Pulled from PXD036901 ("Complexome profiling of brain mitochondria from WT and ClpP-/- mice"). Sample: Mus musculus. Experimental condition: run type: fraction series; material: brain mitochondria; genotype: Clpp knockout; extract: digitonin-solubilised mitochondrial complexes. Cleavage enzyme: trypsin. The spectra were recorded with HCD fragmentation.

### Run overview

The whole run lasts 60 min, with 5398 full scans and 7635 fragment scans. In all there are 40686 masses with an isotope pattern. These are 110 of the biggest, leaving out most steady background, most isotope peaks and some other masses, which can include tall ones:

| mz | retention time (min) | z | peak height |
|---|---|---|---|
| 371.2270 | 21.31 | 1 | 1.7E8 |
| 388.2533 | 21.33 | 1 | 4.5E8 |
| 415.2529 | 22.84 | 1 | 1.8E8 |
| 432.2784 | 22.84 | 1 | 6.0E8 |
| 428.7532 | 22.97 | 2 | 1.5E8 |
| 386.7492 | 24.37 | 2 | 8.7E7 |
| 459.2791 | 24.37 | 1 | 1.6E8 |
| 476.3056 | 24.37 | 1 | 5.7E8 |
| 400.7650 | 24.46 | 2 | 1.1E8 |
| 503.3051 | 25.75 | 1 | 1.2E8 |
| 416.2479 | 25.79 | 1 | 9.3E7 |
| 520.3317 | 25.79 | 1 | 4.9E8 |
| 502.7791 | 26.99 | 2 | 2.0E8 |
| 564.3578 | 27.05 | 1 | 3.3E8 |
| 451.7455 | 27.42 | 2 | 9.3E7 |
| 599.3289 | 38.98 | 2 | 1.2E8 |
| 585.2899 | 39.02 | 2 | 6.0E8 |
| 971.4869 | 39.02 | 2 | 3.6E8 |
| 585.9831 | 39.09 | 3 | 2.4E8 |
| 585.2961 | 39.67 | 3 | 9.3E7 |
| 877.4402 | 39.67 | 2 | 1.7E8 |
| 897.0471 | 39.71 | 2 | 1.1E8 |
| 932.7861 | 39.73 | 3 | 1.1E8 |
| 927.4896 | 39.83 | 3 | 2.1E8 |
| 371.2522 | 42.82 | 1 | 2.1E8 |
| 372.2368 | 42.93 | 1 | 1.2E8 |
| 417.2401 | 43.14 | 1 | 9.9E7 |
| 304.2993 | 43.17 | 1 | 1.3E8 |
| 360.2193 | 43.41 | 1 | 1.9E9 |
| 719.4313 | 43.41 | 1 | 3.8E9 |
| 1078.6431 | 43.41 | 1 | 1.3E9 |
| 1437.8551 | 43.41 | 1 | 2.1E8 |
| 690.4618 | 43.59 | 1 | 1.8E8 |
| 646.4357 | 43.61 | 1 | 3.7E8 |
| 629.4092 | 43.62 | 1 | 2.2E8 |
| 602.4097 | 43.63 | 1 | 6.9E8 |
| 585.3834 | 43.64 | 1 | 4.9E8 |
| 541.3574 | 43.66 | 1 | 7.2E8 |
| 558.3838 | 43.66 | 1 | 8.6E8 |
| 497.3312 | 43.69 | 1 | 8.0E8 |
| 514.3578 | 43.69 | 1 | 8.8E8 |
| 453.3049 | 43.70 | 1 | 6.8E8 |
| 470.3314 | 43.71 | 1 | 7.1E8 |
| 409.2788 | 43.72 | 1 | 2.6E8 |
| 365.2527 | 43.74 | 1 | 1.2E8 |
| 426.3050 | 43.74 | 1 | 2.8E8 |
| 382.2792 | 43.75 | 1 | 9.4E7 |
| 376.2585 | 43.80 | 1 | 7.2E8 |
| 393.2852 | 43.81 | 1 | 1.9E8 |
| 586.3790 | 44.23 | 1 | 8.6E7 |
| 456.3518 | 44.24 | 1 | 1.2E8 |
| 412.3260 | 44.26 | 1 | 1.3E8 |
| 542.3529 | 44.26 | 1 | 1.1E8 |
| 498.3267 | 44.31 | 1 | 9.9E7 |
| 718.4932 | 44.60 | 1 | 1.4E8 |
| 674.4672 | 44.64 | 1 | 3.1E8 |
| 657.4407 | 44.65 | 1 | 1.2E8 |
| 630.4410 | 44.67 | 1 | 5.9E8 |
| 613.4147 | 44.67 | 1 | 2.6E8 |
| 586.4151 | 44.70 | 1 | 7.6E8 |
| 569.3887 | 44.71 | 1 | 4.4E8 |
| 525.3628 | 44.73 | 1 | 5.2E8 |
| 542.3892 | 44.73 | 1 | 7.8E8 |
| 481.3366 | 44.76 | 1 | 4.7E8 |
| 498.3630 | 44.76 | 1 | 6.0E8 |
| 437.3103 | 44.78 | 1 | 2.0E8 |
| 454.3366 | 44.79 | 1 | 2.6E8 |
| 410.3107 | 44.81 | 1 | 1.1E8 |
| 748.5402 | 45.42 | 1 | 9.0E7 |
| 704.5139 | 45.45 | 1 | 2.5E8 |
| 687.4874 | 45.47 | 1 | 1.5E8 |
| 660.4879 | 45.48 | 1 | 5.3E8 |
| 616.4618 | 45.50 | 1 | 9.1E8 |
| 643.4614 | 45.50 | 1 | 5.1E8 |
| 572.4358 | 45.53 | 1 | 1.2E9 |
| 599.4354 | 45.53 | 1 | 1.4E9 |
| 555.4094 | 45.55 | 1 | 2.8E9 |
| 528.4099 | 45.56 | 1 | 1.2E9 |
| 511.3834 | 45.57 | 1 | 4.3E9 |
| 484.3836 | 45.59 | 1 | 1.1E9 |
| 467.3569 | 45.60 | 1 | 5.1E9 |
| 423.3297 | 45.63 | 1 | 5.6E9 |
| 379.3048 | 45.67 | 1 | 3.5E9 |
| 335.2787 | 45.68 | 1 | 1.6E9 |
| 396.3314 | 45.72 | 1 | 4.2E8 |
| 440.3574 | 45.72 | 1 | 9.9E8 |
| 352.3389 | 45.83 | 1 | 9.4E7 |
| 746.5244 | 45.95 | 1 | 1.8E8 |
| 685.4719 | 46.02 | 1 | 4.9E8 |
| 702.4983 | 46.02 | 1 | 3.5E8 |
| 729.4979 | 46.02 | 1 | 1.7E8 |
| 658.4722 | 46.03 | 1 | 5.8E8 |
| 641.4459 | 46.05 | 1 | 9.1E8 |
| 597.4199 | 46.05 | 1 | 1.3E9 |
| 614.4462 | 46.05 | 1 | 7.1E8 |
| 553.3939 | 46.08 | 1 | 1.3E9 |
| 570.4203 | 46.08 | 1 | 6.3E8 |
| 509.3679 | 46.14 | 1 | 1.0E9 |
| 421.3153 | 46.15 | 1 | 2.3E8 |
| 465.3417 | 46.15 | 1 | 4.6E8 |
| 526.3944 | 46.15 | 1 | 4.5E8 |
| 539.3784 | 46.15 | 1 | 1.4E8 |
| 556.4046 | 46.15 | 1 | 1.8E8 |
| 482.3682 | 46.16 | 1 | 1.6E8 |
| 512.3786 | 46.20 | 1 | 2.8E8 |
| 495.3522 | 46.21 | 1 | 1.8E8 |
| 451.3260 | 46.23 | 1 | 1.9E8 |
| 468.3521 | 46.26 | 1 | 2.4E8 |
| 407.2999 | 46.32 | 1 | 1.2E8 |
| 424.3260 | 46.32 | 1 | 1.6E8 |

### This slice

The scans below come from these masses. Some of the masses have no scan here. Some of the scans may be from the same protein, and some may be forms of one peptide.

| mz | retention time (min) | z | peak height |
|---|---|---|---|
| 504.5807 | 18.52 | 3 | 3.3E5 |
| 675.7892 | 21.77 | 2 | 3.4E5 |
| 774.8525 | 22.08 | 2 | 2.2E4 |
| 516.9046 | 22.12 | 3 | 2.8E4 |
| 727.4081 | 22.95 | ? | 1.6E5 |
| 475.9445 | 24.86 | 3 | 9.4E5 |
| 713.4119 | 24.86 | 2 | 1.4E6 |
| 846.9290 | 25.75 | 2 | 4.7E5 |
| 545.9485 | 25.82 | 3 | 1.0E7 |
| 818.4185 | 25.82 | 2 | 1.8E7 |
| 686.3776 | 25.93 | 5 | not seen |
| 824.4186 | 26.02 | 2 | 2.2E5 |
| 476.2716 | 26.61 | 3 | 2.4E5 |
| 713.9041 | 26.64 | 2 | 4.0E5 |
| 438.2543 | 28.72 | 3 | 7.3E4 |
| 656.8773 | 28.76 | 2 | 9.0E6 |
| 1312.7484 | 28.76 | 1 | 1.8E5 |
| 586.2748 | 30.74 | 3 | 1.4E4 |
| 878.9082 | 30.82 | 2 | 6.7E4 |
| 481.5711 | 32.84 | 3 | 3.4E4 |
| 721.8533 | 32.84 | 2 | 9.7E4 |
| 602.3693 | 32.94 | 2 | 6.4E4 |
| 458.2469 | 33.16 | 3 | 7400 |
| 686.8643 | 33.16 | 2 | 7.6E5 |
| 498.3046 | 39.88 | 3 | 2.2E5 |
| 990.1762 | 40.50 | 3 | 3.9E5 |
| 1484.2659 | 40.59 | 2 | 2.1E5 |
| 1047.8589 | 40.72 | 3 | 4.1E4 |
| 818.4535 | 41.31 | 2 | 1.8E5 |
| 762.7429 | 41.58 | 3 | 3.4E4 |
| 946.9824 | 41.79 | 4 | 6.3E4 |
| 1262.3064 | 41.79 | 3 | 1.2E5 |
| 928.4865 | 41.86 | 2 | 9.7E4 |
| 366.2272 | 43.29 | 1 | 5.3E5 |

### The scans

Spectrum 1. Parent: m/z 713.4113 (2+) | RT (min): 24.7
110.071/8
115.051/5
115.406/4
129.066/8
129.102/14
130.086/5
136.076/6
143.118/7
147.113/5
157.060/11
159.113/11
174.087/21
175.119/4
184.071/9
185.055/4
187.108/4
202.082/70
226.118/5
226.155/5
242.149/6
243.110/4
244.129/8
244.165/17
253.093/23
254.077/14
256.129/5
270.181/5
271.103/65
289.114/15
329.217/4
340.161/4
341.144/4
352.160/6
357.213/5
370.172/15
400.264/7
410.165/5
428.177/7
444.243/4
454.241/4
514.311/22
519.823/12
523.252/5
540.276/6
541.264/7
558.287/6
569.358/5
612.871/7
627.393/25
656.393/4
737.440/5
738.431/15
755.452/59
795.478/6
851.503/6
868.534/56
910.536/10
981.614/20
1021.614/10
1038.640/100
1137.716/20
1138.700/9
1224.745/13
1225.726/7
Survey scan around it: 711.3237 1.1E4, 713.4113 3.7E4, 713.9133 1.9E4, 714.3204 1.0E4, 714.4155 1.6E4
Assignments: [(147.11, "y1"), (244.17, "y2"), (400.26, "y3"), (514.31, "y4"), (627.39, "y5"), (755.45, "y6"), (868.53, "y7"), (981.61, "y8"), (1038.64, "y9"), (519.82, "y9^2"), (1137.72, "y10"), (569.36, "y10^2"), (1224.75, "y11"), (612.87, "y11^2"), (656.39, "y12^2"), (202.08, "b2"), (289.11, "b3"), (558.29, "b6"), (129.10, "y1-H2O"), (130.09, "y1-NH3"), (226.16, "y2-H2O"), (738.43, "y6-NH3"), (851.50, "y7-NH3"), (1021.61, "y9-NH3"), (184.07, "b2-H2O"), (185.06, "b2-NH3"), (271.10, "b3-H2O"), (370.17, "b4-H2O"), (428.18, "b5-NH3"), (540.28, "b6-H2O"), (541.26, "b6-NH3"), (174.09, "a2"), (159.11, "SV-CO internal"), (187.11, "SV internal"), (226.12, "SVG-H2O internal"), (242.15, "IQ internal"), (244.13, "SVG internal"), (270.18, "VGL internal"), (357.21, "SVGL internal")]
Candidate sequences:
  NSSVGLIQLNRPK (99%)
From: Enoyl-CoA hydratase, mitochondrial (Echs1, Q8BH95)

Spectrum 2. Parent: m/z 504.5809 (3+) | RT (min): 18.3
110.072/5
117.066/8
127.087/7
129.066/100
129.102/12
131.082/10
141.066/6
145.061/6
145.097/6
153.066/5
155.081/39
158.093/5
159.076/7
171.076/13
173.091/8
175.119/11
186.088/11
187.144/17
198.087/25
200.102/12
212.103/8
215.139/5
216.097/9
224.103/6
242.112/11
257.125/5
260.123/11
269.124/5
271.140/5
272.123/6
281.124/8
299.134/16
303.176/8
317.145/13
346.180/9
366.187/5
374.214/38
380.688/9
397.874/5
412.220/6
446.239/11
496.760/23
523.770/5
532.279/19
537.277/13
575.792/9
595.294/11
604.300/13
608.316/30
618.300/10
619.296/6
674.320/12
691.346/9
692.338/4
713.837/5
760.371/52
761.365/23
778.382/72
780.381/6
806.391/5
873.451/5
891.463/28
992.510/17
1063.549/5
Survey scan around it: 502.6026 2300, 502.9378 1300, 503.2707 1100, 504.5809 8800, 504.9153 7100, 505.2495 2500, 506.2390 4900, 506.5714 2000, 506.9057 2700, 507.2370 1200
Assignments: [(175.12, "y1"), (303.18, "y3"), (374.21, "y4"), (537.28, "y5"), (608.32, "y6"), (692.34, "y14^2"), (129.07, "b2"), (200.10, "b3"), (257.13, "b4"), (158.09, "y1-NH3"), (575.79, "y11-H2O^2"), (186.09, "GAG internal"), (198.09, "AGS-H2O internal"), (216.10, "AGS internal"), (242.11, "SAT-H2O internal"), (260.12, "SAT internal"), (317.15, "GSAT internal")]
Candidate sequences:
  AGAGSATLSM(cam)AYAGAR (25%)
  (cam)-AGAGSATLSMAYAGAR (25%)
Too few site-determining ions to place the modification firmly.
From: Malate dehydrogenase, mitochondrial (Mdh2, P08249), if the peptide is right

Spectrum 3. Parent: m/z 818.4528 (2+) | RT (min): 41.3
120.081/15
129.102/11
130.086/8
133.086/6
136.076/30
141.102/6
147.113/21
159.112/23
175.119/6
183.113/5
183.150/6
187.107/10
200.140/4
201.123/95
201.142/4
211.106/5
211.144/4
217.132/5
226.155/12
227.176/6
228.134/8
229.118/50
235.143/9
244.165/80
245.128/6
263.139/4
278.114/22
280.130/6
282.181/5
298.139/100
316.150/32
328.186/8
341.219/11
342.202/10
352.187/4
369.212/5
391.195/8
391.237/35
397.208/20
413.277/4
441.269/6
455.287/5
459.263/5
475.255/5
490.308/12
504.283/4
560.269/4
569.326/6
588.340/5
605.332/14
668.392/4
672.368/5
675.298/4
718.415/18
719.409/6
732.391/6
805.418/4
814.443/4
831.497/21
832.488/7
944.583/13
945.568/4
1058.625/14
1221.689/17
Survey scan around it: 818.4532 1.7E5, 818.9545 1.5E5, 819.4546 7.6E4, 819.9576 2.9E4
Assignments: [(147.11, "y1"), (244.17, "y2"), (391.24, "y3"), (490.31, "y4"), (605.33, "y5"), (718.42, "y6"), (831.50, "y7"), (944.58, "y8"), (1058.63, "y9"), (1221.69, "y10"), (229.12, "b2"), (316.15, "b3"), (129.10, "y1-H2O"), (130.09, "y1-NH3"), (226.16, "y2-H2O"), (211.11, "b2-H2O"), (298.14, "b3-H2O"), (397.21, "b4-H2O"), (560.27, "b5-H2O"), (675.30, "b6-NH3"), (201.12, "a2"), (159.11, "SV-CO internal"), (187.11, "SV internal"), (200.14, "NL-CO internal"), (217.13, "FP-CO internal"), (227.18, "LL internal"), (228.13, "NL internal"), (235.14, "VY-CO internal"), (245.13, "FP internal"), (263.14, "VY internal"), (278.11, "YN internal"), (328.19, "LDV internal"), (341.22, "NLL internal"), (342.20, "LLD internal"), (391.20, "YNL internal"), (441.27, "LLDV internal"), (455.29, "LLLD internal"), (475.26, "LDVF internal"), (504.28, "YNLL internal"), (120.08, "imm F"), (136.08, "imm Y")]
Candidate sequences:
  DLSVYNLLLDVFPK (99%)
From: Evolutionarily conserved signaling intermediate in Toll pathway, mitochondrial (Ecsit, Q9QZH6)

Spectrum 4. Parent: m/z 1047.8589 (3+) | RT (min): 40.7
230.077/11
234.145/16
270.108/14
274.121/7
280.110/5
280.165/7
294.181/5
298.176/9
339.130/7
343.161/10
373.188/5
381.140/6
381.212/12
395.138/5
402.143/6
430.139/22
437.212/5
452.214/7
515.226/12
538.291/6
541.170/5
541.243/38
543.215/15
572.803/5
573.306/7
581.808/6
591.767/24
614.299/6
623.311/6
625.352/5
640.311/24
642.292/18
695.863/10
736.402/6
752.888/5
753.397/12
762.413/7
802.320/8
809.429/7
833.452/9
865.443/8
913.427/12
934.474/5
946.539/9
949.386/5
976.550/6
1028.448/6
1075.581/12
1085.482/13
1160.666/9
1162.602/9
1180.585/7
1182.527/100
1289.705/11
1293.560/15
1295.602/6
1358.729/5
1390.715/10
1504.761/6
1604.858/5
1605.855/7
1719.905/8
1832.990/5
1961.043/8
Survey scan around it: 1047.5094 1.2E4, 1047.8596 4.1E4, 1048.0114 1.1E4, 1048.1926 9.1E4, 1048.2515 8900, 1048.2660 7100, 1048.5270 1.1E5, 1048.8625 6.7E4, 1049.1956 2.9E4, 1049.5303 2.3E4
Assignments: [(234.15, "y2"), (381.21, "y3"), (541.24, "y4"), (640.31, "y5"), (753.40, "y6"), (913.43, "y7"), (1028.45, "y8"), (1085.48, "y9"), (1182.53, "y10"), (591.77, "y10^2"), (976.55, "b9"), (1160.67, "b11"), (1289.71, "b12"), (1604.86, "b15"), (1293.56, "y11-NH3"), (294.18, "b3-H2O"), (1358.73, "b13-H2O"), (230.08, "DN internal"), (270.11, "PGD internal"), (274.12, "C(cam)I internal"), (280.17, "PIS-H2O internal"), (298.18, "PIS internal"), (343.16, "LDN internal"), (373.19, "C(cam)IV internal"), (395.14, "C(cam)FS internal"), (430.14, "PGDC(cam) internal"), (437.21, "LDHA internal"), (625.35, "PISVLD internal"), (642.29, "PGDC(cam)IV internal"), (1605.86, "b15 isotope")]
Candidate sequences:
  LTPISVLDHALESLDNLQPGDC(cam)IVC(cam)FSK (90%)
From: ATP-dependent RNA helicase SUPV3L1, mitochondrial (Supv3l1, Q80YD1)

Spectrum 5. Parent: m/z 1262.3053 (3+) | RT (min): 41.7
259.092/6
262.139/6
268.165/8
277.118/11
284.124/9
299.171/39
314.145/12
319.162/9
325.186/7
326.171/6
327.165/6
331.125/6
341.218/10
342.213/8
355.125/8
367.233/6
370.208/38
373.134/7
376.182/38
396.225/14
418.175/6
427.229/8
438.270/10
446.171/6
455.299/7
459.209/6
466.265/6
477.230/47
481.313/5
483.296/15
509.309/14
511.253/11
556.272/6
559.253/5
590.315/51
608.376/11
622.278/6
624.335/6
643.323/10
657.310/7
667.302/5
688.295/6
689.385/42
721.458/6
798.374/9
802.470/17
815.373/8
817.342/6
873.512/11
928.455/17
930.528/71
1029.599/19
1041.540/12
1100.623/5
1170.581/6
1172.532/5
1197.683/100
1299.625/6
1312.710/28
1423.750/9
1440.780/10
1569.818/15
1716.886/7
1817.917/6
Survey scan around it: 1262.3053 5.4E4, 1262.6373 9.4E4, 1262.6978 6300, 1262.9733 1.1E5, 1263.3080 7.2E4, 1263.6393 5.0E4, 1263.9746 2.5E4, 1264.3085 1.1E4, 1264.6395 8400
Assignments: [(262.14, "y2"), (319.16, "y3"), (376.18, "y4"), (477.23, "y5"), (590.32, "y6"), (689.39, "y7"), (802.47, "y8"), (873.51, "y9"), (930.53, "y10"), (1029.60, "y11"), (1100.62, "y12"), (1197.68, "y13"), (1312.71, "y14"), (1440.78, "y15"), (1569.82, "y16"), (1716.89, "y17"), (1817.92, "y18"), (299.17, "b3"), (370.21, "b4"), (483.30, "b5"), (643.32, "b6"), (815.37, "b8"), (928.46, "b9"), (1041.54, "b10"), (1170.58, "b11"), (1299.63, "b12"), (1423.75, "y15-NH3"), (466.27, "b5-NH3"), (342.21, "a4"), (455.30, "a5"), (259.09, "EE internal"), (268.17, "PAV internal"), (277.12, "FE internal"), (284.12, "DPA internal"), (314.15, "NQA internal"), (325.19, "PAVG internal"), (331.13, "TGGD internal"), (341.22, "VGAI internal"), (355.13, "EQD-H2O internal"), (373.13, "EQD internal"), (396.23, "PAVGA internal"), (427.23, "LNQA internal"), (446.17, "LC(cam)N(deam)G internal"), (509.31, "PAVGAI internal")]
Candidate sequences:
  ALNALC(cam)N(deam)GLIEELNQALETFEQDPAVGAIVLTGGDK (95%)
From: Enoyl-CoA hydratase, mitochondrial (Echs1, Q8BH95)

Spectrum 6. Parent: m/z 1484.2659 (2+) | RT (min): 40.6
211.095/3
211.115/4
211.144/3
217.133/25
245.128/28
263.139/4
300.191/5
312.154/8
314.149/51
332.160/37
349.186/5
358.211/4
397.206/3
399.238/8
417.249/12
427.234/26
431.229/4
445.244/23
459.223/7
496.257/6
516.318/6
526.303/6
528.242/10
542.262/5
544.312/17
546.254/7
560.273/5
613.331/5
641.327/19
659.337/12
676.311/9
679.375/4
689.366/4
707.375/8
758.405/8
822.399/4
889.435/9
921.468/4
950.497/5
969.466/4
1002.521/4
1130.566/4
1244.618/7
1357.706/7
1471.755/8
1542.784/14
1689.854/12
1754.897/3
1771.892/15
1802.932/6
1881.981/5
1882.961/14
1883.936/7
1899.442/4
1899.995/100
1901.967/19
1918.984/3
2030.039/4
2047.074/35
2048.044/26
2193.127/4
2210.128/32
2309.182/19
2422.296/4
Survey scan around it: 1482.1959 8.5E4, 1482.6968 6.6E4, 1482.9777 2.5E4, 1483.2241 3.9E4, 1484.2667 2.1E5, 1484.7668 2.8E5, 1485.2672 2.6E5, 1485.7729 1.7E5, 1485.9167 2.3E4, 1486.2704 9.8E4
Assignments: [(676.31, "y6"), (889.44, "y8"), (1002.52, "y9"), (1130.57, "y10"), (1244.62, "y11"), (1357.71, "y12"), (1471.76, "y13"), (1542.78, "y14"), (1689.85, "y15"), (1802.93, "y16"), (1900.00, "y17"), (950.50, "y17^2"), (2047.07, "y18"), (2210.13, "y19"), (2309.18, "y20"), (2422.30, "y21"), (312.15, "b3"), (459.22, "b4"), (546.25, "b5"), (659.34, "b6"), (758.41, "b7"), (921.47, "b8"), (1881.98, "y17-H2O"), (1882.96, "y17-NH3"), (2030.04, "y18-NH3"), (528.24, "b5-H2O"), (641.33, "b6-H2O"), (431.23, "a4"), (211.14, "PL internal"), (217.13, "PF-CO internal"), (245.13, "PF internal"), (263.14, "VY internal"), (300.19, "SIV internal"), (314.15, "PFS-H2O internal"), (332.16, "PFS internal"), (358.21, "FPL internal"), (445.24, "PFSI internal"), (544.31, "PFSIV internal"), (707.38, "PFSIVY internal")]
Candidate sequences:
  DVPFSIVYFPLFANLNQLGRPSSEEK (99%)
From: Mitochondrial glutamate carrier 1 (Slc25a22, Q9D6M3)

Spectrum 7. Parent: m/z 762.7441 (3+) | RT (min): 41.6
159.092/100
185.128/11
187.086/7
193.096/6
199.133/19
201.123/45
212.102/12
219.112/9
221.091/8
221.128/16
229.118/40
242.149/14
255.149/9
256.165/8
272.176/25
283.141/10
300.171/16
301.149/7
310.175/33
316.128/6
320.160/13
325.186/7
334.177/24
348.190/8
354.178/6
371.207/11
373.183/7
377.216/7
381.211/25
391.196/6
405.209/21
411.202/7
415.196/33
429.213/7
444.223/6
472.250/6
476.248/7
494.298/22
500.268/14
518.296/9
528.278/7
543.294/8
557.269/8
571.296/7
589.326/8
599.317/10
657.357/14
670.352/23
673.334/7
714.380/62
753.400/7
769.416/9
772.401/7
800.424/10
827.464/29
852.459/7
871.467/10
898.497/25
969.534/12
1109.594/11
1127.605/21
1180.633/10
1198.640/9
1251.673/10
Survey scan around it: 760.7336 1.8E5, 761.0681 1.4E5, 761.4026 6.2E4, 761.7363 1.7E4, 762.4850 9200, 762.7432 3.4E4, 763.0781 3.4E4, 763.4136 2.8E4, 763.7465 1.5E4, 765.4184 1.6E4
Assignments: [(310.18, "y2"), (381.21, "y3"), (494.30, "y4"), (657.36, "y5"), (714.38, "y6"), (827.46, "y7"), (898.50, "y8"), (969.53, "y9"), (1127.61, "y11"), (1198.64, "y12"), (229.12, "b2"), (415.20, "b3"), (528.28, "b4"), (599.32, "b5"), (670.35, "b6"), (769.42, "b7"), (1109.59, "y11-H2O"), (1180.63, "y12-H2O"), (1251.67, "y13-H2O"), (800.42, "y16-NH3^2"), (852.46, "b8-H2O"), (201.12, "a2"), (185.13, "IA internal"), (193.10, "GY-CO internal"), (219.11, "FA internal"), (221.09, "GY internal"), (242.15, "AAV internal"), (256.17, "IAA internal"), (272.18, "WI-CO internal"), (300.17, "WI internal"), (301.15, "AAGT internal"), (316.13, "EW internal"), (320.16, "TFA internal"), (334.18, "LGY internal"), (348.19, "VTF internal"), (371.21, "WIA internal"), (391.20, "TFAA internal"), (405.21, "ALGY internal"), (411.20, "EWI-H2O internal"), (429.21, "EWI internal"), (159.09, "imm W")]
Candidate sequences:
  VEWIAAVTFAAGTAALGYLAYK (99%)
From: CDGSH iron-sulfur domain-containing protein 1 (Cisd1, Q91WS0)

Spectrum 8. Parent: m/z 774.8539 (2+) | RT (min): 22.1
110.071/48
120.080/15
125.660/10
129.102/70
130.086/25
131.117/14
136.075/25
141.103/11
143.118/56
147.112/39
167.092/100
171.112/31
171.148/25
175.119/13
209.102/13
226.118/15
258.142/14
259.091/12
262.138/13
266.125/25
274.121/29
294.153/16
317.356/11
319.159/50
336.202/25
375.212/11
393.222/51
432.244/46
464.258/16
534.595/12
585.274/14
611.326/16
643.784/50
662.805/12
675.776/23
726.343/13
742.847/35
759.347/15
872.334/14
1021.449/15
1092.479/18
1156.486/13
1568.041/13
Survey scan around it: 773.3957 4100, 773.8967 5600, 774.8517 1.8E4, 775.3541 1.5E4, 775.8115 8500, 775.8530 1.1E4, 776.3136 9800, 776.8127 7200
Assignments: [(147.11, "y1"), (262.14, "y2"), (319.16, "y3"), (432.24, "y4"), (1156.49, "y10"), (675.78, "y11^2"), (393.22, "b3"), (464.26, "b4"), (611.33, "b5"), (726.34, "b6"), (129.10, "y1-H2O"), (130.09, "y1-NH3"), (759.35, "y7-CH4SO"), (1092.48, "y10-CH4SO"), (643.78, "y11-CH4SO^2"), (375.21, "b3-H2O"), (171.15, "a2"), (742.85, "precursor-CH4SO^2"), (110.07, "imm H"), (120.08, "imm F")]
Candidate sequences:
  VVH(cam)AFDM(ox)EDLGDK (70%)
From: CDGSH iron-sulfur domain-containing protein 1 (Cisd1, Q91WS0), if the peptide is right

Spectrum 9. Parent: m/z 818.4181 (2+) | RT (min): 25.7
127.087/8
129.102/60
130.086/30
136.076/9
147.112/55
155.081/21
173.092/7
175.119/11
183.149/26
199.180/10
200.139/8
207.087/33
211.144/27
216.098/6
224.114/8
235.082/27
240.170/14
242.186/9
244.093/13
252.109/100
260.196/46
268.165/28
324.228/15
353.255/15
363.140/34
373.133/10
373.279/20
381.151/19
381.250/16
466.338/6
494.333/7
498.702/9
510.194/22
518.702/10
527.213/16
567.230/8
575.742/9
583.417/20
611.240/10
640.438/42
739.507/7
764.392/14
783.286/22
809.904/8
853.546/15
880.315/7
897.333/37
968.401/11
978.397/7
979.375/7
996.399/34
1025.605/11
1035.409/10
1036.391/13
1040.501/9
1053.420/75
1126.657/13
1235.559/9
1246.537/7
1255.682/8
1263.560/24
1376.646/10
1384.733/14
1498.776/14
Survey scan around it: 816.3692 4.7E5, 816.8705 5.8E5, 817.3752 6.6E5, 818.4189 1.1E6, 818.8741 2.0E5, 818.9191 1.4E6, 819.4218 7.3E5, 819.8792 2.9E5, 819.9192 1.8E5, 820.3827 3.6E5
Assignments: [(147.11, "y1"), (260.20, "y2"), (373.28, "y3"), (583.42, "y5"), (640.44, "y6"), (739.51, "y7"), (853.55, "y8"), (1025.61, "y10"), (1126.66, "y11"), (1255.68, "y12"), (1384.73, "y13"), (1498.78, "y14"), (252.11, "b2"), (381.15, "b3"), (510.19, "b4"), (611.24, "b5"), (783.29, "b7"), (897.33, "b8"), (996.40, "b9"), (498.70, "b9^2"), (1053.42, "b10"), (527.21, "b10^2"), (575.74, "b11^2"), (1263.56, "b12"), (1376.65, "b13"), (129.10, "y1-H2O"), (130.09, "y1-NH3"), (242.19, "y2-H2O"), (235.08, "b2-NH3"), (363.14, "b3-H2O"), (880.32, "b8-NH3"), (978.40, "b9-H2O"), (979.38, "b9-NH3"), (1035.41, "b10-H2O"), (1036.39, "b10-NH3"), (518.70, "b10-NH3^2"), (567.23, "b11-NH3^2"), (1246.54, "b12-NH3"), (224.11, "a2"), (968.40, "a9"), (1235.56, "a12"), (809.90, "precursor-NH3^2"), (127.09, "GP-CO internal"), (155.08, "GP internal"), (183.15, "PL-CO internal"), (211.14, "PL internal"), (216.10, "NE-CO internal"), (244.09, "NE internal"), (268.17, "GPL internal"), (324.23, "PLI internal"), (373.13, "NEE internal"), (381.25, "GPLI internal")]
Candidate sequences:
  HNEETGDNVGPLIIK (99%)
From: CDGSH iron-sulfur domain-containing protein 1 (Cisd1, Q91WS0)

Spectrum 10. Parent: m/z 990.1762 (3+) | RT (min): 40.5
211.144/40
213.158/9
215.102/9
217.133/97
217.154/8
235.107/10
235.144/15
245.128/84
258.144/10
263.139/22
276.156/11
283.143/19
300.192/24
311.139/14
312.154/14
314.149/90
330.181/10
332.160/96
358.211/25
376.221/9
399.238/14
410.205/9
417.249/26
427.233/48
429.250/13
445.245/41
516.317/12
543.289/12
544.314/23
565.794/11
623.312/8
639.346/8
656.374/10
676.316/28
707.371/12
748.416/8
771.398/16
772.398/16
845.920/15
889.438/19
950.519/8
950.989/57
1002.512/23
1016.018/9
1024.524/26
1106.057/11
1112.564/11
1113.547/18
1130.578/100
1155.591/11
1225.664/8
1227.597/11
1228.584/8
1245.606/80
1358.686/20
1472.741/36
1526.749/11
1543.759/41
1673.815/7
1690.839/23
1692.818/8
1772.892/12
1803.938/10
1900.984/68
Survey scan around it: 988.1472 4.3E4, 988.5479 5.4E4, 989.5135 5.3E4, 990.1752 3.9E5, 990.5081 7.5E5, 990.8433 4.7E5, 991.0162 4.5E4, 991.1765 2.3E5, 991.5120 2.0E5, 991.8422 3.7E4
Relative to scan 6, this peptide measures about 0.99 Da heavier. Shared peaks include that scan's b3, y6, y8, y9 and y10. Shifted by that mass: that scan's y11 to 1245.61, y12 to 1358.69, y13 to 1472.74, y14 to 1543.76, y15 to 1690.84.
Assignments: [(276.16, "y2"), (676.32, "y6"), (889.44, "y8"), (1002.51, "y9"), (1130.58, "y10"), (565.79, "y10^2"), (1245.61, "y11"), (623.31, "y11^2"), (1358.69, "y12"), (1472.74, "y13"), (1543.76, "y14"), (772.40, "y14^2"), (1690.84, "y15"), (845.92, "y15^2"), (1803.94, "y16"), (1900.98, "y17"), (950.99, "y17^2"), (1024.52, "y18^2"), (1106.06, "y19^2"), (1155.59, "y20^2"), (215.10, "b2"), (312.15, "b3"), (258.14, "y2-H2O"), (1112.56, "y10-H2O"), (1113.55, "y10-NH3"), (1227.60, "y11-H2O"), (1228.58, "y11-NH3"), (1526.75, "y14-NH3"), (1673.82, "y15-NH3"), (1016.02, "y18-NH3^2"), (211.14, "PL internal"), (213.16, "IV internal"), (217.13, "PF-CO internal"), (235.11, "FS internal"), (235.14, "VY-CO internal"), (245.13, "PF internal"), (263.14, "VY internal"), (283.14, "YF-CO internal"), (300.19, "SIV internal"), (311.14, "YF internal"), (314.15, "PFS-H2O internal"), (332.16, "PFS internal"), (358.21, "FPL internal"), (376.22, "IVY internal"), (410.21, "VYF internal"), (429.25, "PLFA internal"), (445.25, "PFSI internal"), (543.29, "PLFAN internal"), (544.31, "PFSIV internal"), (656.37, "PLFANL internal"), (707.37, "PFSIVY internal")]
Candidate sequences:
  DVPFSIVYFPLFANLN(deam)QLGRPSSEEK (99%)
From: Mitochondrial glutamate carrier 1 (Slc25a22, Q9D6M3)

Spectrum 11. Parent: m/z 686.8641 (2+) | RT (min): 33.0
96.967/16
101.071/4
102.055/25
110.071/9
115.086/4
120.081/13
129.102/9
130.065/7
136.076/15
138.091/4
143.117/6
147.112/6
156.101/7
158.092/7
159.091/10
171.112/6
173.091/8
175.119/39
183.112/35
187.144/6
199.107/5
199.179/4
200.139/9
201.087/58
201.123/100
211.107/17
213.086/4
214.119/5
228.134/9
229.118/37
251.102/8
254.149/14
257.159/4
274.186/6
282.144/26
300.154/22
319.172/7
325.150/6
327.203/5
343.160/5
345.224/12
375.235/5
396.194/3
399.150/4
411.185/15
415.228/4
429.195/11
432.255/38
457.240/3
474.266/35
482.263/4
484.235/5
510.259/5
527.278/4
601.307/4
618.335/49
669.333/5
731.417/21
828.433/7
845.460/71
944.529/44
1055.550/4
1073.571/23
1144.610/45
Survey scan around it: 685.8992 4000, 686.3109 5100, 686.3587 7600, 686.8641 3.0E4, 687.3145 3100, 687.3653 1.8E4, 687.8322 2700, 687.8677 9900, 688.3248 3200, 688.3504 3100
Assignments: [(175.12, "y1"), (274.19, "y2"), (375.24, "y3"), (432.26, "y4"), (618.34, "y5"), (731.42, "y6"), (845.46, "y7"), (944.53, "y8"), (1073.57, "y9"), (1144.61, "y10"), (229.12, "b2"), (300.15, "b3"), (429.20, "b4"), (158.09, "y1-NH3"), (257.16, "y2-NH3"), (415.23, "y4-NH3"), (601.31, "y5-NH3"), (828.43, "y7-NH3"), (211.11, "b2-H2O"), (282.14, "b3-H2O"), (411.19, "b4-H2O"), (510.26, "b5-H2O"), (102.06, "a1"), (201.12, "a2"), (143.12, "VA-CO internal"), (171.11, "VA internal"), (173.09, "AE-CO internal"), (200.14, "NL-CO internal"), (201.09, "AE internal"), (214.12, "VN internal"), (228.13, "NL internal"), (325.15, "EVN-H2O internal"), (327.20, "VNL internal"), (343.16, "EVN internal"), (159.09, "imm W")]
Candidate sequences:
  EVAEVNLWGTVR (99%)
From: D-beta-hydroxybutyrate dehydrogenase, mitochondrial (Bdh1, Q80XN0)

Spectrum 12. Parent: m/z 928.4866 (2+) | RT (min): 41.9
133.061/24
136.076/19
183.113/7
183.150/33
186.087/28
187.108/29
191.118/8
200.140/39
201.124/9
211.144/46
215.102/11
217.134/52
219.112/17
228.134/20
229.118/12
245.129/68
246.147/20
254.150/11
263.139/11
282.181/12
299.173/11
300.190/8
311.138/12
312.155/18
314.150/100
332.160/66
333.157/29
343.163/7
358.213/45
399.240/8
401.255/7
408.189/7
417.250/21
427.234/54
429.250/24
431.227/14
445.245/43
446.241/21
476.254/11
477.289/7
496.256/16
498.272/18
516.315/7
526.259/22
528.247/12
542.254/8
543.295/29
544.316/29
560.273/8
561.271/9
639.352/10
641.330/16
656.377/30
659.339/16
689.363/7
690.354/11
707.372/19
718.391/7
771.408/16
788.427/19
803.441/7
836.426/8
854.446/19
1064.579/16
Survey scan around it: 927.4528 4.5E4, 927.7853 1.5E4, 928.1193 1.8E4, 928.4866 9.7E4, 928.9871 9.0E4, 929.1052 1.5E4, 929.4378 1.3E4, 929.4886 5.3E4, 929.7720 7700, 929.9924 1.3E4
Relative to scan 6, this peptide measures about 1111.56 Da lighter. Recurring here: scan 6's b3 and b6. Moved by the same mass: scan 6's y11 to 133.06 (y1 here), y12 to 246.15 (y2 here), y14 to 431.23 (y4 here), y17 to 788.43 (y7 here).
Assignments: [(133.06, "y1"), (246.15, "y2"), (431.23, "y4"), (788.43, "y7"), (215.10, "b2"), (312.16, "b3"), (659.34, "b6"), (228.13, "y2-H2O"), (229.12, "y2-NH3"), (343.16, "y3-NH3"), (561.27, "y5-NH3"), (771.41, "y7-NH3"), (528.25, "b5-H2O"), (641.33, "b6-H2O"), (187.11, "a2"), (136.08, "imm Y")]
Candidate sequences:
  DVPFSIVYFPLFANLN (90%)
From: Mitochondrial glutamate carrier 1 (Slc25a22, Q9D6M3)

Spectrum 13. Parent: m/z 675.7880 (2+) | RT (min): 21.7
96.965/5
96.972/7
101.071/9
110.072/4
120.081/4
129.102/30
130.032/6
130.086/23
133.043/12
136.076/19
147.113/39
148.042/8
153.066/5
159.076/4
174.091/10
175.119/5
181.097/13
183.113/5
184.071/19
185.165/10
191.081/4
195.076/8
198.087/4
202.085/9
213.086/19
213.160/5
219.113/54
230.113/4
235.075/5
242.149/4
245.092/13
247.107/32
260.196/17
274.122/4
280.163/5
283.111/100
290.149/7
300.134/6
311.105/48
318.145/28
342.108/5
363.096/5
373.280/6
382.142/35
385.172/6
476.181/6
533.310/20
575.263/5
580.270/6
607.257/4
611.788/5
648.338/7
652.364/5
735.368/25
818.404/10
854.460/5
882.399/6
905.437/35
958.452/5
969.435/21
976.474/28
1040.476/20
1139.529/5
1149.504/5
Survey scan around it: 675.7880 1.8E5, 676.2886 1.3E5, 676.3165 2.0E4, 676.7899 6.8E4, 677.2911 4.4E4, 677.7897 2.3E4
Assignments: [(147.11, "y1"), (260.20, "y2"), (373.28, "y3"), (533.31, "y4"), (648.34, "y5"), (735.37, "y6"), (882.40, "y7"), (969.44, "y8"), (1040.48, "y9"), (311.11, "b2"), (382.14, "b3"), (129.10, "y1-H2O"), (130.09, "y1-NH3"), (818.40, "y7-CH4SO"), (905.44, "y8-CH4SO"), (976.47, "y9-CH4SO"), (247.11, "b2-CH4SO"), (318.15, "b3-CH4SO"), (283.11, "a2"), (159.08, "AS internal"), (235.08, "SM(ox) internal"), (274.12, "C(cam)L internal"), (363.10, "SDC(cam) internal"), (476.18, "SDC(cam)L internal"), (133.04, "imm C(cam)"), (136.08, "imm Y")]
Candidate sequences:
  M(ox)YASM(ox)SDC(cam)LIK (99%)
From: Mitochondrial glutamate carrier 1 (Slc25a22, Q9D6M3)

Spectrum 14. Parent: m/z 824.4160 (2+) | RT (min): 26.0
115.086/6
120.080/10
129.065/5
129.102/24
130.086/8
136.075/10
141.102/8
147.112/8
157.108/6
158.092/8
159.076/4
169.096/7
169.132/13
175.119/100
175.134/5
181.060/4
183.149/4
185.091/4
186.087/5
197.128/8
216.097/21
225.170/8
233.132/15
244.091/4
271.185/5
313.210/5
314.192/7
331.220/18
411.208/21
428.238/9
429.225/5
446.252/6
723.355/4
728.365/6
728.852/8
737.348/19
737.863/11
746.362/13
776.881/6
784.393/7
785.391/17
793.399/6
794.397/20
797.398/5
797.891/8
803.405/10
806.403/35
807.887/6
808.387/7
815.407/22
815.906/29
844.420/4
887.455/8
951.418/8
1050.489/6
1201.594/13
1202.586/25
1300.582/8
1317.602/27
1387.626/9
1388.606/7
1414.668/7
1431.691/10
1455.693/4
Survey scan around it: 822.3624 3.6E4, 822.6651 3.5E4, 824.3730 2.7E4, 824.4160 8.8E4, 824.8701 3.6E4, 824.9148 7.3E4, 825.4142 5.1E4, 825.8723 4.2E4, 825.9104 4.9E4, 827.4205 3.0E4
Assignments: [(175.12, "y1"), (331.22, "y2"), (446.25, "y3"), (746.36, "y12^2"), (1202.59, "b10"), (1317.60, "b11"), (737.35, "b12^2"), (157.11, "y1-H2O"), (158.09, "y1-NH3"), (313.21, "y2-H2O"), (314.19, "y2-NH3"), (428.24, "y3-H2O"), (429.23, "y3-NH3"), (1050.49, "y9-H2O"), (737.86, "y12-NH3^2"), (1300.58, "b11-NH3"), (1455.69, "b12-H2O"), (728.37, "b12-H2O^2"), (728.85, "b12-NH3^2"), (815.41, "precursor-H2O^2"), (815.91, "precursor-NH3^2"), (120.08, "imm F"), (136.08, "imm Y")]
Candidate sequences:
  RLFYSTFATDDRR (90%)
From: Enoyl-CoA hydratase, mitochondrial (Echs1, Q8BH95)

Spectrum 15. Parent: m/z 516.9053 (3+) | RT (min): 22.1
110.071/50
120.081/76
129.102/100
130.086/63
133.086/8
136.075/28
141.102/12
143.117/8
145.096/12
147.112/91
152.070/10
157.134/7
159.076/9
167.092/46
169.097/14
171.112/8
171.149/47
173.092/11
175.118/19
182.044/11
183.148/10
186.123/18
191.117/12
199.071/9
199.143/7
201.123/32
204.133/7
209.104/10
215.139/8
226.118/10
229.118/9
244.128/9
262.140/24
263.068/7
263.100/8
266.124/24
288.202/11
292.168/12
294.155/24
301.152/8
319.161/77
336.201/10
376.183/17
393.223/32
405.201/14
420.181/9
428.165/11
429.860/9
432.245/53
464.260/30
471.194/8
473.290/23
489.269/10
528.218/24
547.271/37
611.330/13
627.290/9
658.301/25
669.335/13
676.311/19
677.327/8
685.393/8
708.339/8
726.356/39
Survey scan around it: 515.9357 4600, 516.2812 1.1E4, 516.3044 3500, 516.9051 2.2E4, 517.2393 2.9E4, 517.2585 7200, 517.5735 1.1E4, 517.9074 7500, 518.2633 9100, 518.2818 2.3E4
Assignments: [(147.11, "y1"), (262.14, "y2"), (319.16, "y3"), (432.25, "y4"), (547.27, "y5"), (676.31, "y6"), (393.22, "b3"), (464.26, "b4"), (611.33, "b5"), (726.36, "b6"), (130.09, "y1-NH3"), (244.13, "y2-H2O"), (301.15, "y3-H2O"), (658.30, "y6-H2O"), (708.34, "b6-H2O"), (129.10, "a1"), (143.12, "LG-CO internal"), (171.11, "LG internal"), (201.12, "DL-CO internal"), (209.10, "HA internal"), (229.12, "DL internal"), (263.07, "DM(ox) internal"), (263.10, "FD internal"), (110.07, "imm H"), (120.08, "imm F")]
Candidate sequences:
  (cam)-VVHAFDM(ox)EDLGDK (40%)
  VVH(cam)AFDM(ox)EDLGDK (35%)
Too few site-determining ions to place the modification firmly.
From: CDGSH iron-sulfur domain-containing protein 1 (Cisd1, Q91WS0), if the peptide is right

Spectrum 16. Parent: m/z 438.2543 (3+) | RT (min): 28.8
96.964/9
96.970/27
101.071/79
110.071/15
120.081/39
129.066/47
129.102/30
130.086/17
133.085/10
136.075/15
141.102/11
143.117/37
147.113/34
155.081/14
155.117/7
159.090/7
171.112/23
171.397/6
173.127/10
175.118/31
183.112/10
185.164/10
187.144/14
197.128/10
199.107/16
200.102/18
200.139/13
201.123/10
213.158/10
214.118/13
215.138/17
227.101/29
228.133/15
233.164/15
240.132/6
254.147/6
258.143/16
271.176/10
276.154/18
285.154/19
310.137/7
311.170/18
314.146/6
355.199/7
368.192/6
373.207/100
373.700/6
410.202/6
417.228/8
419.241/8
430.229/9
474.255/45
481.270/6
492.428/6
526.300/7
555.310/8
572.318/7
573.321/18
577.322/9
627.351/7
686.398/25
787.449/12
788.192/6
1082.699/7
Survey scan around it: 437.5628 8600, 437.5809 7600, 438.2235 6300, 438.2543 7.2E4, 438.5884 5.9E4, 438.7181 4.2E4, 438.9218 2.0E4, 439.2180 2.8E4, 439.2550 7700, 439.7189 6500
Assignments: [(147.11, "y1"), (276.15, "y2"), (373.21, "y3"), (474.26, "y4"), (573.32, "y5"), (686.40, "y6"), (787.45, "y7"), (129.07, "b2"), (200.10, "b3"), (526.30, "b6"), (627.35, "b7"), (129.10, "y1-H2O"), (130.09, "y1-NH3"), (258.14, "y2-H2O"), (355.20, "y3-H2O"), (555.31, "y5-H2O"), (101.07, "a2"), (143.12, "AV-CO internal"), (171.11, "AV internal"), (173.13, "VT-CO internal"), (183.11, "VT-H2O internal"), (185.16, "LV-CO internal"), (187.14, "LT-CO internal"), (197.13, "LT-H2O internal"), (199.11, "TP internal"), (200.14, "NL-CO internal"), (201.12, "VT internal"), (213.16, "LV internal"), (214.12, "VN internal"), (215.14, "LT internal"), (227.10, "PE internal"), (228.13, "NL internal"), (285.15, "AVN internal")]
Candidate sequences:
  GAAVNLTLVTPEK (99%)
From: Mitochondrial glutamate carrier 1 (Slc25a22, Q9D6M3) (or a close relative)

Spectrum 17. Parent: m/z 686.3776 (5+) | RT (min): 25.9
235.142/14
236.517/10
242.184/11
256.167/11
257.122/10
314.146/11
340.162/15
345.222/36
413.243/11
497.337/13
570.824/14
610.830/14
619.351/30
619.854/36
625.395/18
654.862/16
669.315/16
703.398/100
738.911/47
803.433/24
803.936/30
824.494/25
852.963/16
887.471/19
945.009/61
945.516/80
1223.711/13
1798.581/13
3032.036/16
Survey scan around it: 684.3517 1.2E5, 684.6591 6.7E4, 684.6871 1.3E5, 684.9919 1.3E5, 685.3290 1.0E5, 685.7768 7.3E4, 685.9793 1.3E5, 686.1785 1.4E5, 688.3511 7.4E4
Assignments: [(570.82, "y10^2"), (619.35, "y11^2"), (413.24, "y11^3"), (654.86, "y12^2"), (703.40, "y13^2"), (738.91, "y14^2"), (803.43, "y15^2"), (852.96, "y16^2"), (945.01, "y18^2"), (242.18, "b2"), (497.34, "b5"), (625.40, "b6"), (824.49, "b8"), (1223.71, "b12"), (610.83, "y11-NH3^2"), (887.47, "y17-H2O^2"), (257.12, "AQG internal"), (314.15, "AQGG internal"), (619.85, "y11^2 isotope"), (803.94, "y15^2 isotope"), (945.52, "y18^2 isotope")]
Candidate sequences:
  KILAAQAQLSAQGGAQ(deam)PSVEAPAPPRPTATQLTR isolated at M+2 (55%)
  KILAAQAQLSAQGGAQPSVEAPAPPRPTATQLTR isolated at M+3 (20%)
  KILAAQAQLSAQ(deam)GGAQPSVEAPAPPRPTATQLTR isolated at M+2 (10%)
The extra dalton could be deamidation or an isotope peak.
From: Mitochondrial glutamate carrier 1 (Slc25a22, Q9D6M3)

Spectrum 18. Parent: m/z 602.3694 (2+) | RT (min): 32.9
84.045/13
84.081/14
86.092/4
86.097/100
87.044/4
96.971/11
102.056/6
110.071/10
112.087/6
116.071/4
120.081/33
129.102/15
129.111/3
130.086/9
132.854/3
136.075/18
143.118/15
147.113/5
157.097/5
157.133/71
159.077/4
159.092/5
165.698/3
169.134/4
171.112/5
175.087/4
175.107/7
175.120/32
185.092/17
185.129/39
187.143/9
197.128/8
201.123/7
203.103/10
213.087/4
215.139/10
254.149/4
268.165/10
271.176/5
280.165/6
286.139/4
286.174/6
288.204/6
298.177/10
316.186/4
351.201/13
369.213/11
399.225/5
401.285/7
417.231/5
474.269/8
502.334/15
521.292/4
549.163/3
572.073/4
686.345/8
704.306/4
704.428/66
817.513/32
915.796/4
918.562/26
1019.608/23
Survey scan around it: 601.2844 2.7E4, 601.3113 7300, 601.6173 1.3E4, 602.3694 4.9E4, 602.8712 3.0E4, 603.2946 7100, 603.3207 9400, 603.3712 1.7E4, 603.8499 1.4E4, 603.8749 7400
Assignments: [(175.12, "y1"), (288.20, "y2"), (401.29, "y3"), (502.33, "y4"), (704.43, "y6"), (817.51, "y7"), (918.56, "y8"), (1019.61, "y9"), (185.13, "b2"), (286.17, "b3"), (271.18, "y2-NH3"), (268.17, "b3-H2O"), (369.21, "b4-H2O"), (157.13, "a2"), (175.11, "TT-CO internal"), (185.09, "TT-H2O internal"), (187.14, "LT-CO internal"), (197.13, "LT-H2O internal"), (203.10, "TT internal"), (215.14, "LT internal"), (298.18, "LTT-H2O internal"), (316.19, "LTT internal"), (417.23, "TTLT internal"), (86.10, "imm L/I"), (112.09, "imm R-NH3")]
Candidate sequences:
  ALTTLTTTILR (99%)
From: CD81 antigen (Cd81, P35762)

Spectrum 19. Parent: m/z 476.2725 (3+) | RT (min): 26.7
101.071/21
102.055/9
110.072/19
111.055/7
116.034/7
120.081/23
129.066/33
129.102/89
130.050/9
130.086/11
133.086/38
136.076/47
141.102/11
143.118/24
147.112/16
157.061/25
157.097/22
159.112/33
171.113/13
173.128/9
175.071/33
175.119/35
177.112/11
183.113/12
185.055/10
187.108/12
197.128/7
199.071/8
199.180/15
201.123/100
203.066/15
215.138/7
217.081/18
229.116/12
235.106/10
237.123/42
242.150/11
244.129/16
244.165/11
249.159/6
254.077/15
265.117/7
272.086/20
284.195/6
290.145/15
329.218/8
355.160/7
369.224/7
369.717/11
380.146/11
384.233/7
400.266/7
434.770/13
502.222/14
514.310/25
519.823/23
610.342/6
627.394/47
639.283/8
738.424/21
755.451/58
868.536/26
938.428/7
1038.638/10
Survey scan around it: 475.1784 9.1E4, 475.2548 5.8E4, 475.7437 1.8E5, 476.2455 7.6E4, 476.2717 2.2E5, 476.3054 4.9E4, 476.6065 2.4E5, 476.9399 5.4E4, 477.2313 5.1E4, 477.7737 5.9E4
Against scan 1, this peptide measures about 0.99 Da heavier. Shared peaks include scan 1's y2, y3, y4, y5, y6, y7, y9 and y9^2. Shifted by that mass: scan 1's b2 to 203.07.
Assignments: [(147.11, "y1"), (244.17, "y2"), (400.27, "y3"), (514.31, "y4"), (627.39, "y5"), (755.45, "y6"), (868.54, "y7"), (434.77, "y7^2"), (1038.64, "y9"), (519.82, "y9^2"), (203.07, "b2"), (129.10, "y1-H2O"), (130.09, "y1-NH3"), (738.42, "y6-NH3"), (369.72, "y6-NH3^2"), (185.06, "b2-H2O"), (272.09, "b3-H2O"), (175.07, "a2"), (244.13, "SVG internal"), (284.20, "GLI internal"), (384.23, "LNR internal"), (101.07, "imm Q")]
Candidate sequences:
  N(deam)SSVGLIQLNRPK (98%)
From: Enoyl-CoA hydratase, mitochondrial (Echs1, Q8BH95)

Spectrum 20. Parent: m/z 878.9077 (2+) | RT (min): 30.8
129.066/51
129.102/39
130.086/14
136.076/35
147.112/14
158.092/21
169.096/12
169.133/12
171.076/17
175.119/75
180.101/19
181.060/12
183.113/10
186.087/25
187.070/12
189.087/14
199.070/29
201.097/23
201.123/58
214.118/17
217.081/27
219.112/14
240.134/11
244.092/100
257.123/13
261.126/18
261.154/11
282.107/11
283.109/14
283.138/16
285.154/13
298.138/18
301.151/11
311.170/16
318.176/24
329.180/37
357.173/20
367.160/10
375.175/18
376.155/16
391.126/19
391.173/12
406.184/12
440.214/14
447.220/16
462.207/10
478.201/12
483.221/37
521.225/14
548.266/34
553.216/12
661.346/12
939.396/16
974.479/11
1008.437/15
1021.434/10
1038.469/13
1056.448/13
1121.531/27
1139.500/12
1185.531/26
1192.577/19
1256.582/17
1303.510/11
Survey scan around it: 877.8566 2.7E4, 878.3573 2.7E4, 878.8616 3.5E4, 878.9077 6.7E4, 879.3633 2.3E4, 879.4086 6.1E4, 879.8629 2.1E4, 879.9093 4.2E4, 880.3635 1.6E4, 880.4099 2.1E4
Assignments: [(147.11, "y1"), (261.15, "y2"), (318.18, "y3"), (447.22, "y4"), (548.27, "y5"), (661.35, "y6"), (1038.47, "y9"), (1185.53, "y10"), (1256.58, "y11"), (217.08, "b2"), (129.10, "y1-H2O"), (130.09, "y1-NH3"), (301.15, "y3-NH3"), (974.48, "y9-CH4SO"), (1021.43, "y9-NH3"), (1192.58, "y11-CH4SO"), (199.07, "b2-H2O"), (298.14, "b3-H2O"), (483.22, "b5-H2O"), (189.09, "a2"), (257.12, "NAA internal"), (285.15, "VNA internal")]
Candidate sequences:
  ESVNAAFEM(ox)TLTEGNK (99%)
From: Enoyl-CoA hydratase, mitochondrial (Echs1, Q8BH95)

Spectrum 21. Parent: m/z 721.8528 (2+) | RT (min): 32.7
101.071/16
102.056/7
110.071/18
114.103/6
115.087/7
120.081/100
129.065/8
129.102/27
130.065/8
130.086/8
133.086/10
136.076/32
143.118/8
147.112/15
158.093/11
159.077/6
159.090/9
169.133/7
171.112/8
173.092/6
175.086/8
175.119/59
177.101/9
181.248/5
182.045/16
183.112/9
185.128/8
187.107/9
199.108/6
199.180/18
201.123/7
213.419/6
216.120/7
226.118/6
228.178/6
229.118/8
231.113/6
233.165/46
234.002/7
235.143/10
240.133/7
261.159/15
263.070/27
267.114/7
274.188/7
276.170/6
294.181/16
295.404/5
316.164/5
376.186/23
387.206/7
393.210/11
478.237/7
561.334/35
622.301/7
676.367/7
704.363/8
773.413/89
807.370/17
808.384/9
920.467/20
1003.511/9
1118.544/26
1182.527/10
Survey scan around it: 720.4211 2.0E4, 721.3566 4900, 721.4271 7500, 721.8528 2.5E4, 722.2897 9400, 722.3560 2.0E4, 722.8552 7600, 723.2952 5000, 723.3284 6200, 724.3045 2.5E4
Assignments: [(175.12, "y1"), (274.19, "y2"), (561.33, "y5"), (676.37, "y6"), (773.41, "y7"), (387.21, "y7^2"), (920.47, "y8"), (1182.53, "y10"), (261.16, "b2"), (376.19, "b3"), (158.09, "y1-NH3"), (1118.54, "y10-CH4SO"), (233.17, "a2"), (183.11, "SL-H2O internal"), (201.12, "SL internal"), (229.12, "ID internal"), (263.07, "DM(ox) internal"), (120.08, "imm F")]
Candidate sequences:
  FIDM(ox)FPDSSLVR (99%)
From: ATP-dependent RNA helicase SUPV3L1, mitochondrial (Supv3l1, Q80YD1)

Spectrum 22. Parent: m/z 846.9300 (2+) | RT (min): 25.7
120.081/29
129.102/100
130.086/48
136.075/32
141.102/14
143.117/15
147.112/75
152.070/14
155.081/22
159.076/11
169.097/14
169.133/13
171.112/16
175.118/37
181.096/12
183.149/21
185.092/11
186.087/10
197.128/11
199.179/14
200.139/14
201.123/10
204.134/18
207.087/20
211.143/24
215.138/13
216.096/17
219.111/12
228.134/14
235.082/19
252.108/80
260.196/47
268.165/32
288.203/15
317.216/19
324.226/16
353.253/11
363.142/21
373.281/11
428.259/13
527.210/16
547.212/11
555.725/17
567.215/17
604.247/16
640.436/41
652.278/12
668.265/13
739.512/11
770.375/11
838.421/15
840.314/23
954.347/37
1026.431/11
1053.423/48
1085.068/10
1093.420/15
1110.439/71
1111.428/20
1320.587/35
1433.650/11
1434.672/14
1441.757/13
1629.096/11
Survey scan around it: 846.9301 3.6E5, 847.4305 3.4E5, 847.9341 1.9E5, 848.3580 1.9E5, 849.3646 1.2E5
Assignments: [(147.11, "y1"), (260.20, "y2"), (373.28, "y3"), (640.44, "y6"), (739.51, "y7"), (1441.76, "y13"), (252.11, "b2"), (567.22, "b4"), (668.27, "b5"), (840.31, "b7"), (954.35, "b8"), (1053.42, "b9"), (527.21, "b9^2"), (1110.44, "b10"), (555.73, "b10^2"), (604.25, "b11^2"), (1320.59, "b12"), (1433.65, "b13"), (129.10, "y1-H2O"), (130.09, "y1-NH3"), (235.08, "b2-NH3"), (363.14, "b3-H2O"), (1093.42, "b10-NH3"), (547.21, "b10-NH3^2"), (652.28, "b12-NH3^2"), (838.42, "precursor-NH3^2"), (155.08, "GP internal"), (159.08, "TG internal"), (183.15, "PL-CO internal"), (211.14, "PL internal"), (268.17, "GPL internal"), (324.23, "PLI internal")]
Candidate sequences:
  HNEE(cam)TGDNVGPLIIK (35%)
  HNE(cam)ETGDNVGPLIIK (35%)
  HNEETGD(cam)NVGPLIIK (5%)
Too few site-determining ions to place the modification firmly.
From: CDGSH iron-sulfur domain-containing protein 1 (Cisd1, Q91WS0), if the peptide is right

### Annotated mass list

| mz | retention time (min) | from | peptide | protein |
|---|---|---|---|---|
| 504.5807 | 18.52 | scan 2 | AGAGSATLSM(cam)AYAGAR (only a guess) | Mdh2, if the peptide is right |
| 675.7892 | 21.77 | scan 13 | M(ox)YASM(ox)SDC(cam)LIK | Slc25a22 |
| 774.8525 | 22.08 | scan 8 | VVH(cam)AFDM(ox)EDLGDK (uncertain) | Cisd1, if the peptide is right |
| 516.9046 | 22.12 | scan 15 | (cam)-VVHAFDM(ox)EDLGDK (only a guess) | Cisd1, if the peptide is right |
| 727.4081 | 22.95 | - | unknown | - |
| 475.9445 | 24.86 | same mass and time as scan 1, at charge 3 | NSSVGLIQLNRPK | Echs1 |
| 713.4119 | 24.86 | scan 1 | NSSVGLIQLNRPK | Echs1 |
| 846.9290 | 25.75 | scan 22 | HNEE(cam)TGDNVGPLIIK (only a guess) | Cisd1, if the peptide is right |
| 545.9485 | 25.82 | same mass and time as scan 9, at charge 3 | HNEETGDNVGPLIIK | Cisd1 |
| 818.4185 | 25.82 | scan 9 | HNEETGDNVGPLIIK | Cisd1 |
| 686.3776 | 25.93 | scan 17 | KILAAQAQLSAQGGAQ(deam)PSVEAPAPPRPTATQLTR isolated at M+2 (uncertain) | Slc25a22 |
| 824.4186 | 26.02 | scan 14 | RLFYSTFATDDRR | Echs1 |
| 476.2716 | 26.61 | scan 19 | N(deam)SSVGLIQLNRPK | Echs1 |
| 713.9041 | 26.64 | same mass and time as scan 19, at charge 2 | N(deam)SSVGLIQLNRPK | Echs1 |
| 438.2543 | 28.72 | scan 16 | GAAVNLTLVTPEK | Slc25a22 (or a close relative) |
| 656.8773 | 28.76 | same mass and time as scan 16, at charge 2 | GAAVNLTLVTPEK | Slc25a22 (or a close relative) |
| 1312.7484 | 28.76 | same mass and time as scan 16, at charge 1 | GAAVNLTLVTPEK | Slc25a22 (or a close relative) |
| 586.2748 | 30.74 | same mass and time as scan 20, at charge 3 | ESVNAAFEM(ox)TLTEGNK | Echs1 |
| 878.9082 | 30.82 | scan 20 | ESVNAAFEM(ox)TLTEGNK | Echs1 |
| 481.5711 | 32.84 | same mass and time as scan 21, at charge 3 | FIDM(ox)FPDSSLVR | Supv3l1 |
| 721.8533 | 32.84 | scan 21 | FIDM(ox)FPDSSLVR | Supv3l1 |
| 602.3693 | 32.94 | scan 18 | ALTTLTTTILR | Cd81 |
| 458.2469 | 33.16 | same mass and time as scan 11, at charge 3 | EVAEVNLWGTVR | Bdh1 |
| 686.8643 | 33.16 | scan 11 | EVAEVNLWGTVR | Bdh1 |
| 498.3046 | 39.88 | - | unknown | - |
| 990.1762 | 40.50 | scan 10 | DVPFSIVYFPLFANLN(deam)QLGRPSSEEK | Slc25a22 |
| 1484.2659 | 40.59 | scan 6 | DVPFSIVYFPLFANLNQLGRPSSEEK | Slc25a22 |
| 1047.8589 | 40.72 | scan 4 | LTPISVLDHALESLDNLQPGDC(cam)IVC(cam)FSK | Supv3l1 |
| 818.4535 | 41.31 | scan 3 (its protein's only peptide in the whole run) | DLSVYNLLLDVFPK | Ecsit (rests on one peptide) |
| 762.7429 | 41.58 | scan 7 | VEWIAAVTFAAGTAALGYLAYK | Cisd1 |
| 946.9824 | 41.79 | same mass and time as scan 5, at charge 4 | ALNALC(cam)N(deam)GLIEELNQALETFEQDPAVGAIVLTGGDK | Echs1 |
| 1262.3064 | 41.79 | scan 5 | ALNALC(cam)N(deam)GLIEELNQALETFEQDPAVGAIVLTGGDK | Echs1 |
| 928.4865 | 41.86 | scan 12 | DVPFSIVYFPLFANLN | Slc25a22 |
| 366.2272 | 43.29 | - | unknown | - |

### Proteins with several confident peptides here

- Scans 1, 5, 14, 19 and 20: 4 peptides of Enoyl-CoA hydratase, mitochondrial (Echs1, Q8BH95). These scans cover residues 44-92, 242-257 and 261-273 of its 290 residues.
- Scans 4 and 21: 2 peptides of ATP-dependent RNA helicase SUPV3L1, mitochondrial (Supv3l1, Q80YD1). These scans cover residues 348-375 and 645-656 of its 779 residues.
- Scans 6, 10, 12, 13, 16 and 17: 5 peptides of Mitochondrial glutamate carrier 1 (Slc25a22, Q9D6M3). These scans cover residues 45-55, 68-80, 142-175 and 197-222 of its 323 residues. 1 of the peptides could also come from a close relative.
- Scans 7 and 9: 2 peptides of CDGSH iron-sulfur domain-containing protein 1 (Cisd1, Q91WS0). These scans cover residues 11-32 and 90-104 of its 108 residues. Scans 8, 15 and 22 may belong here too.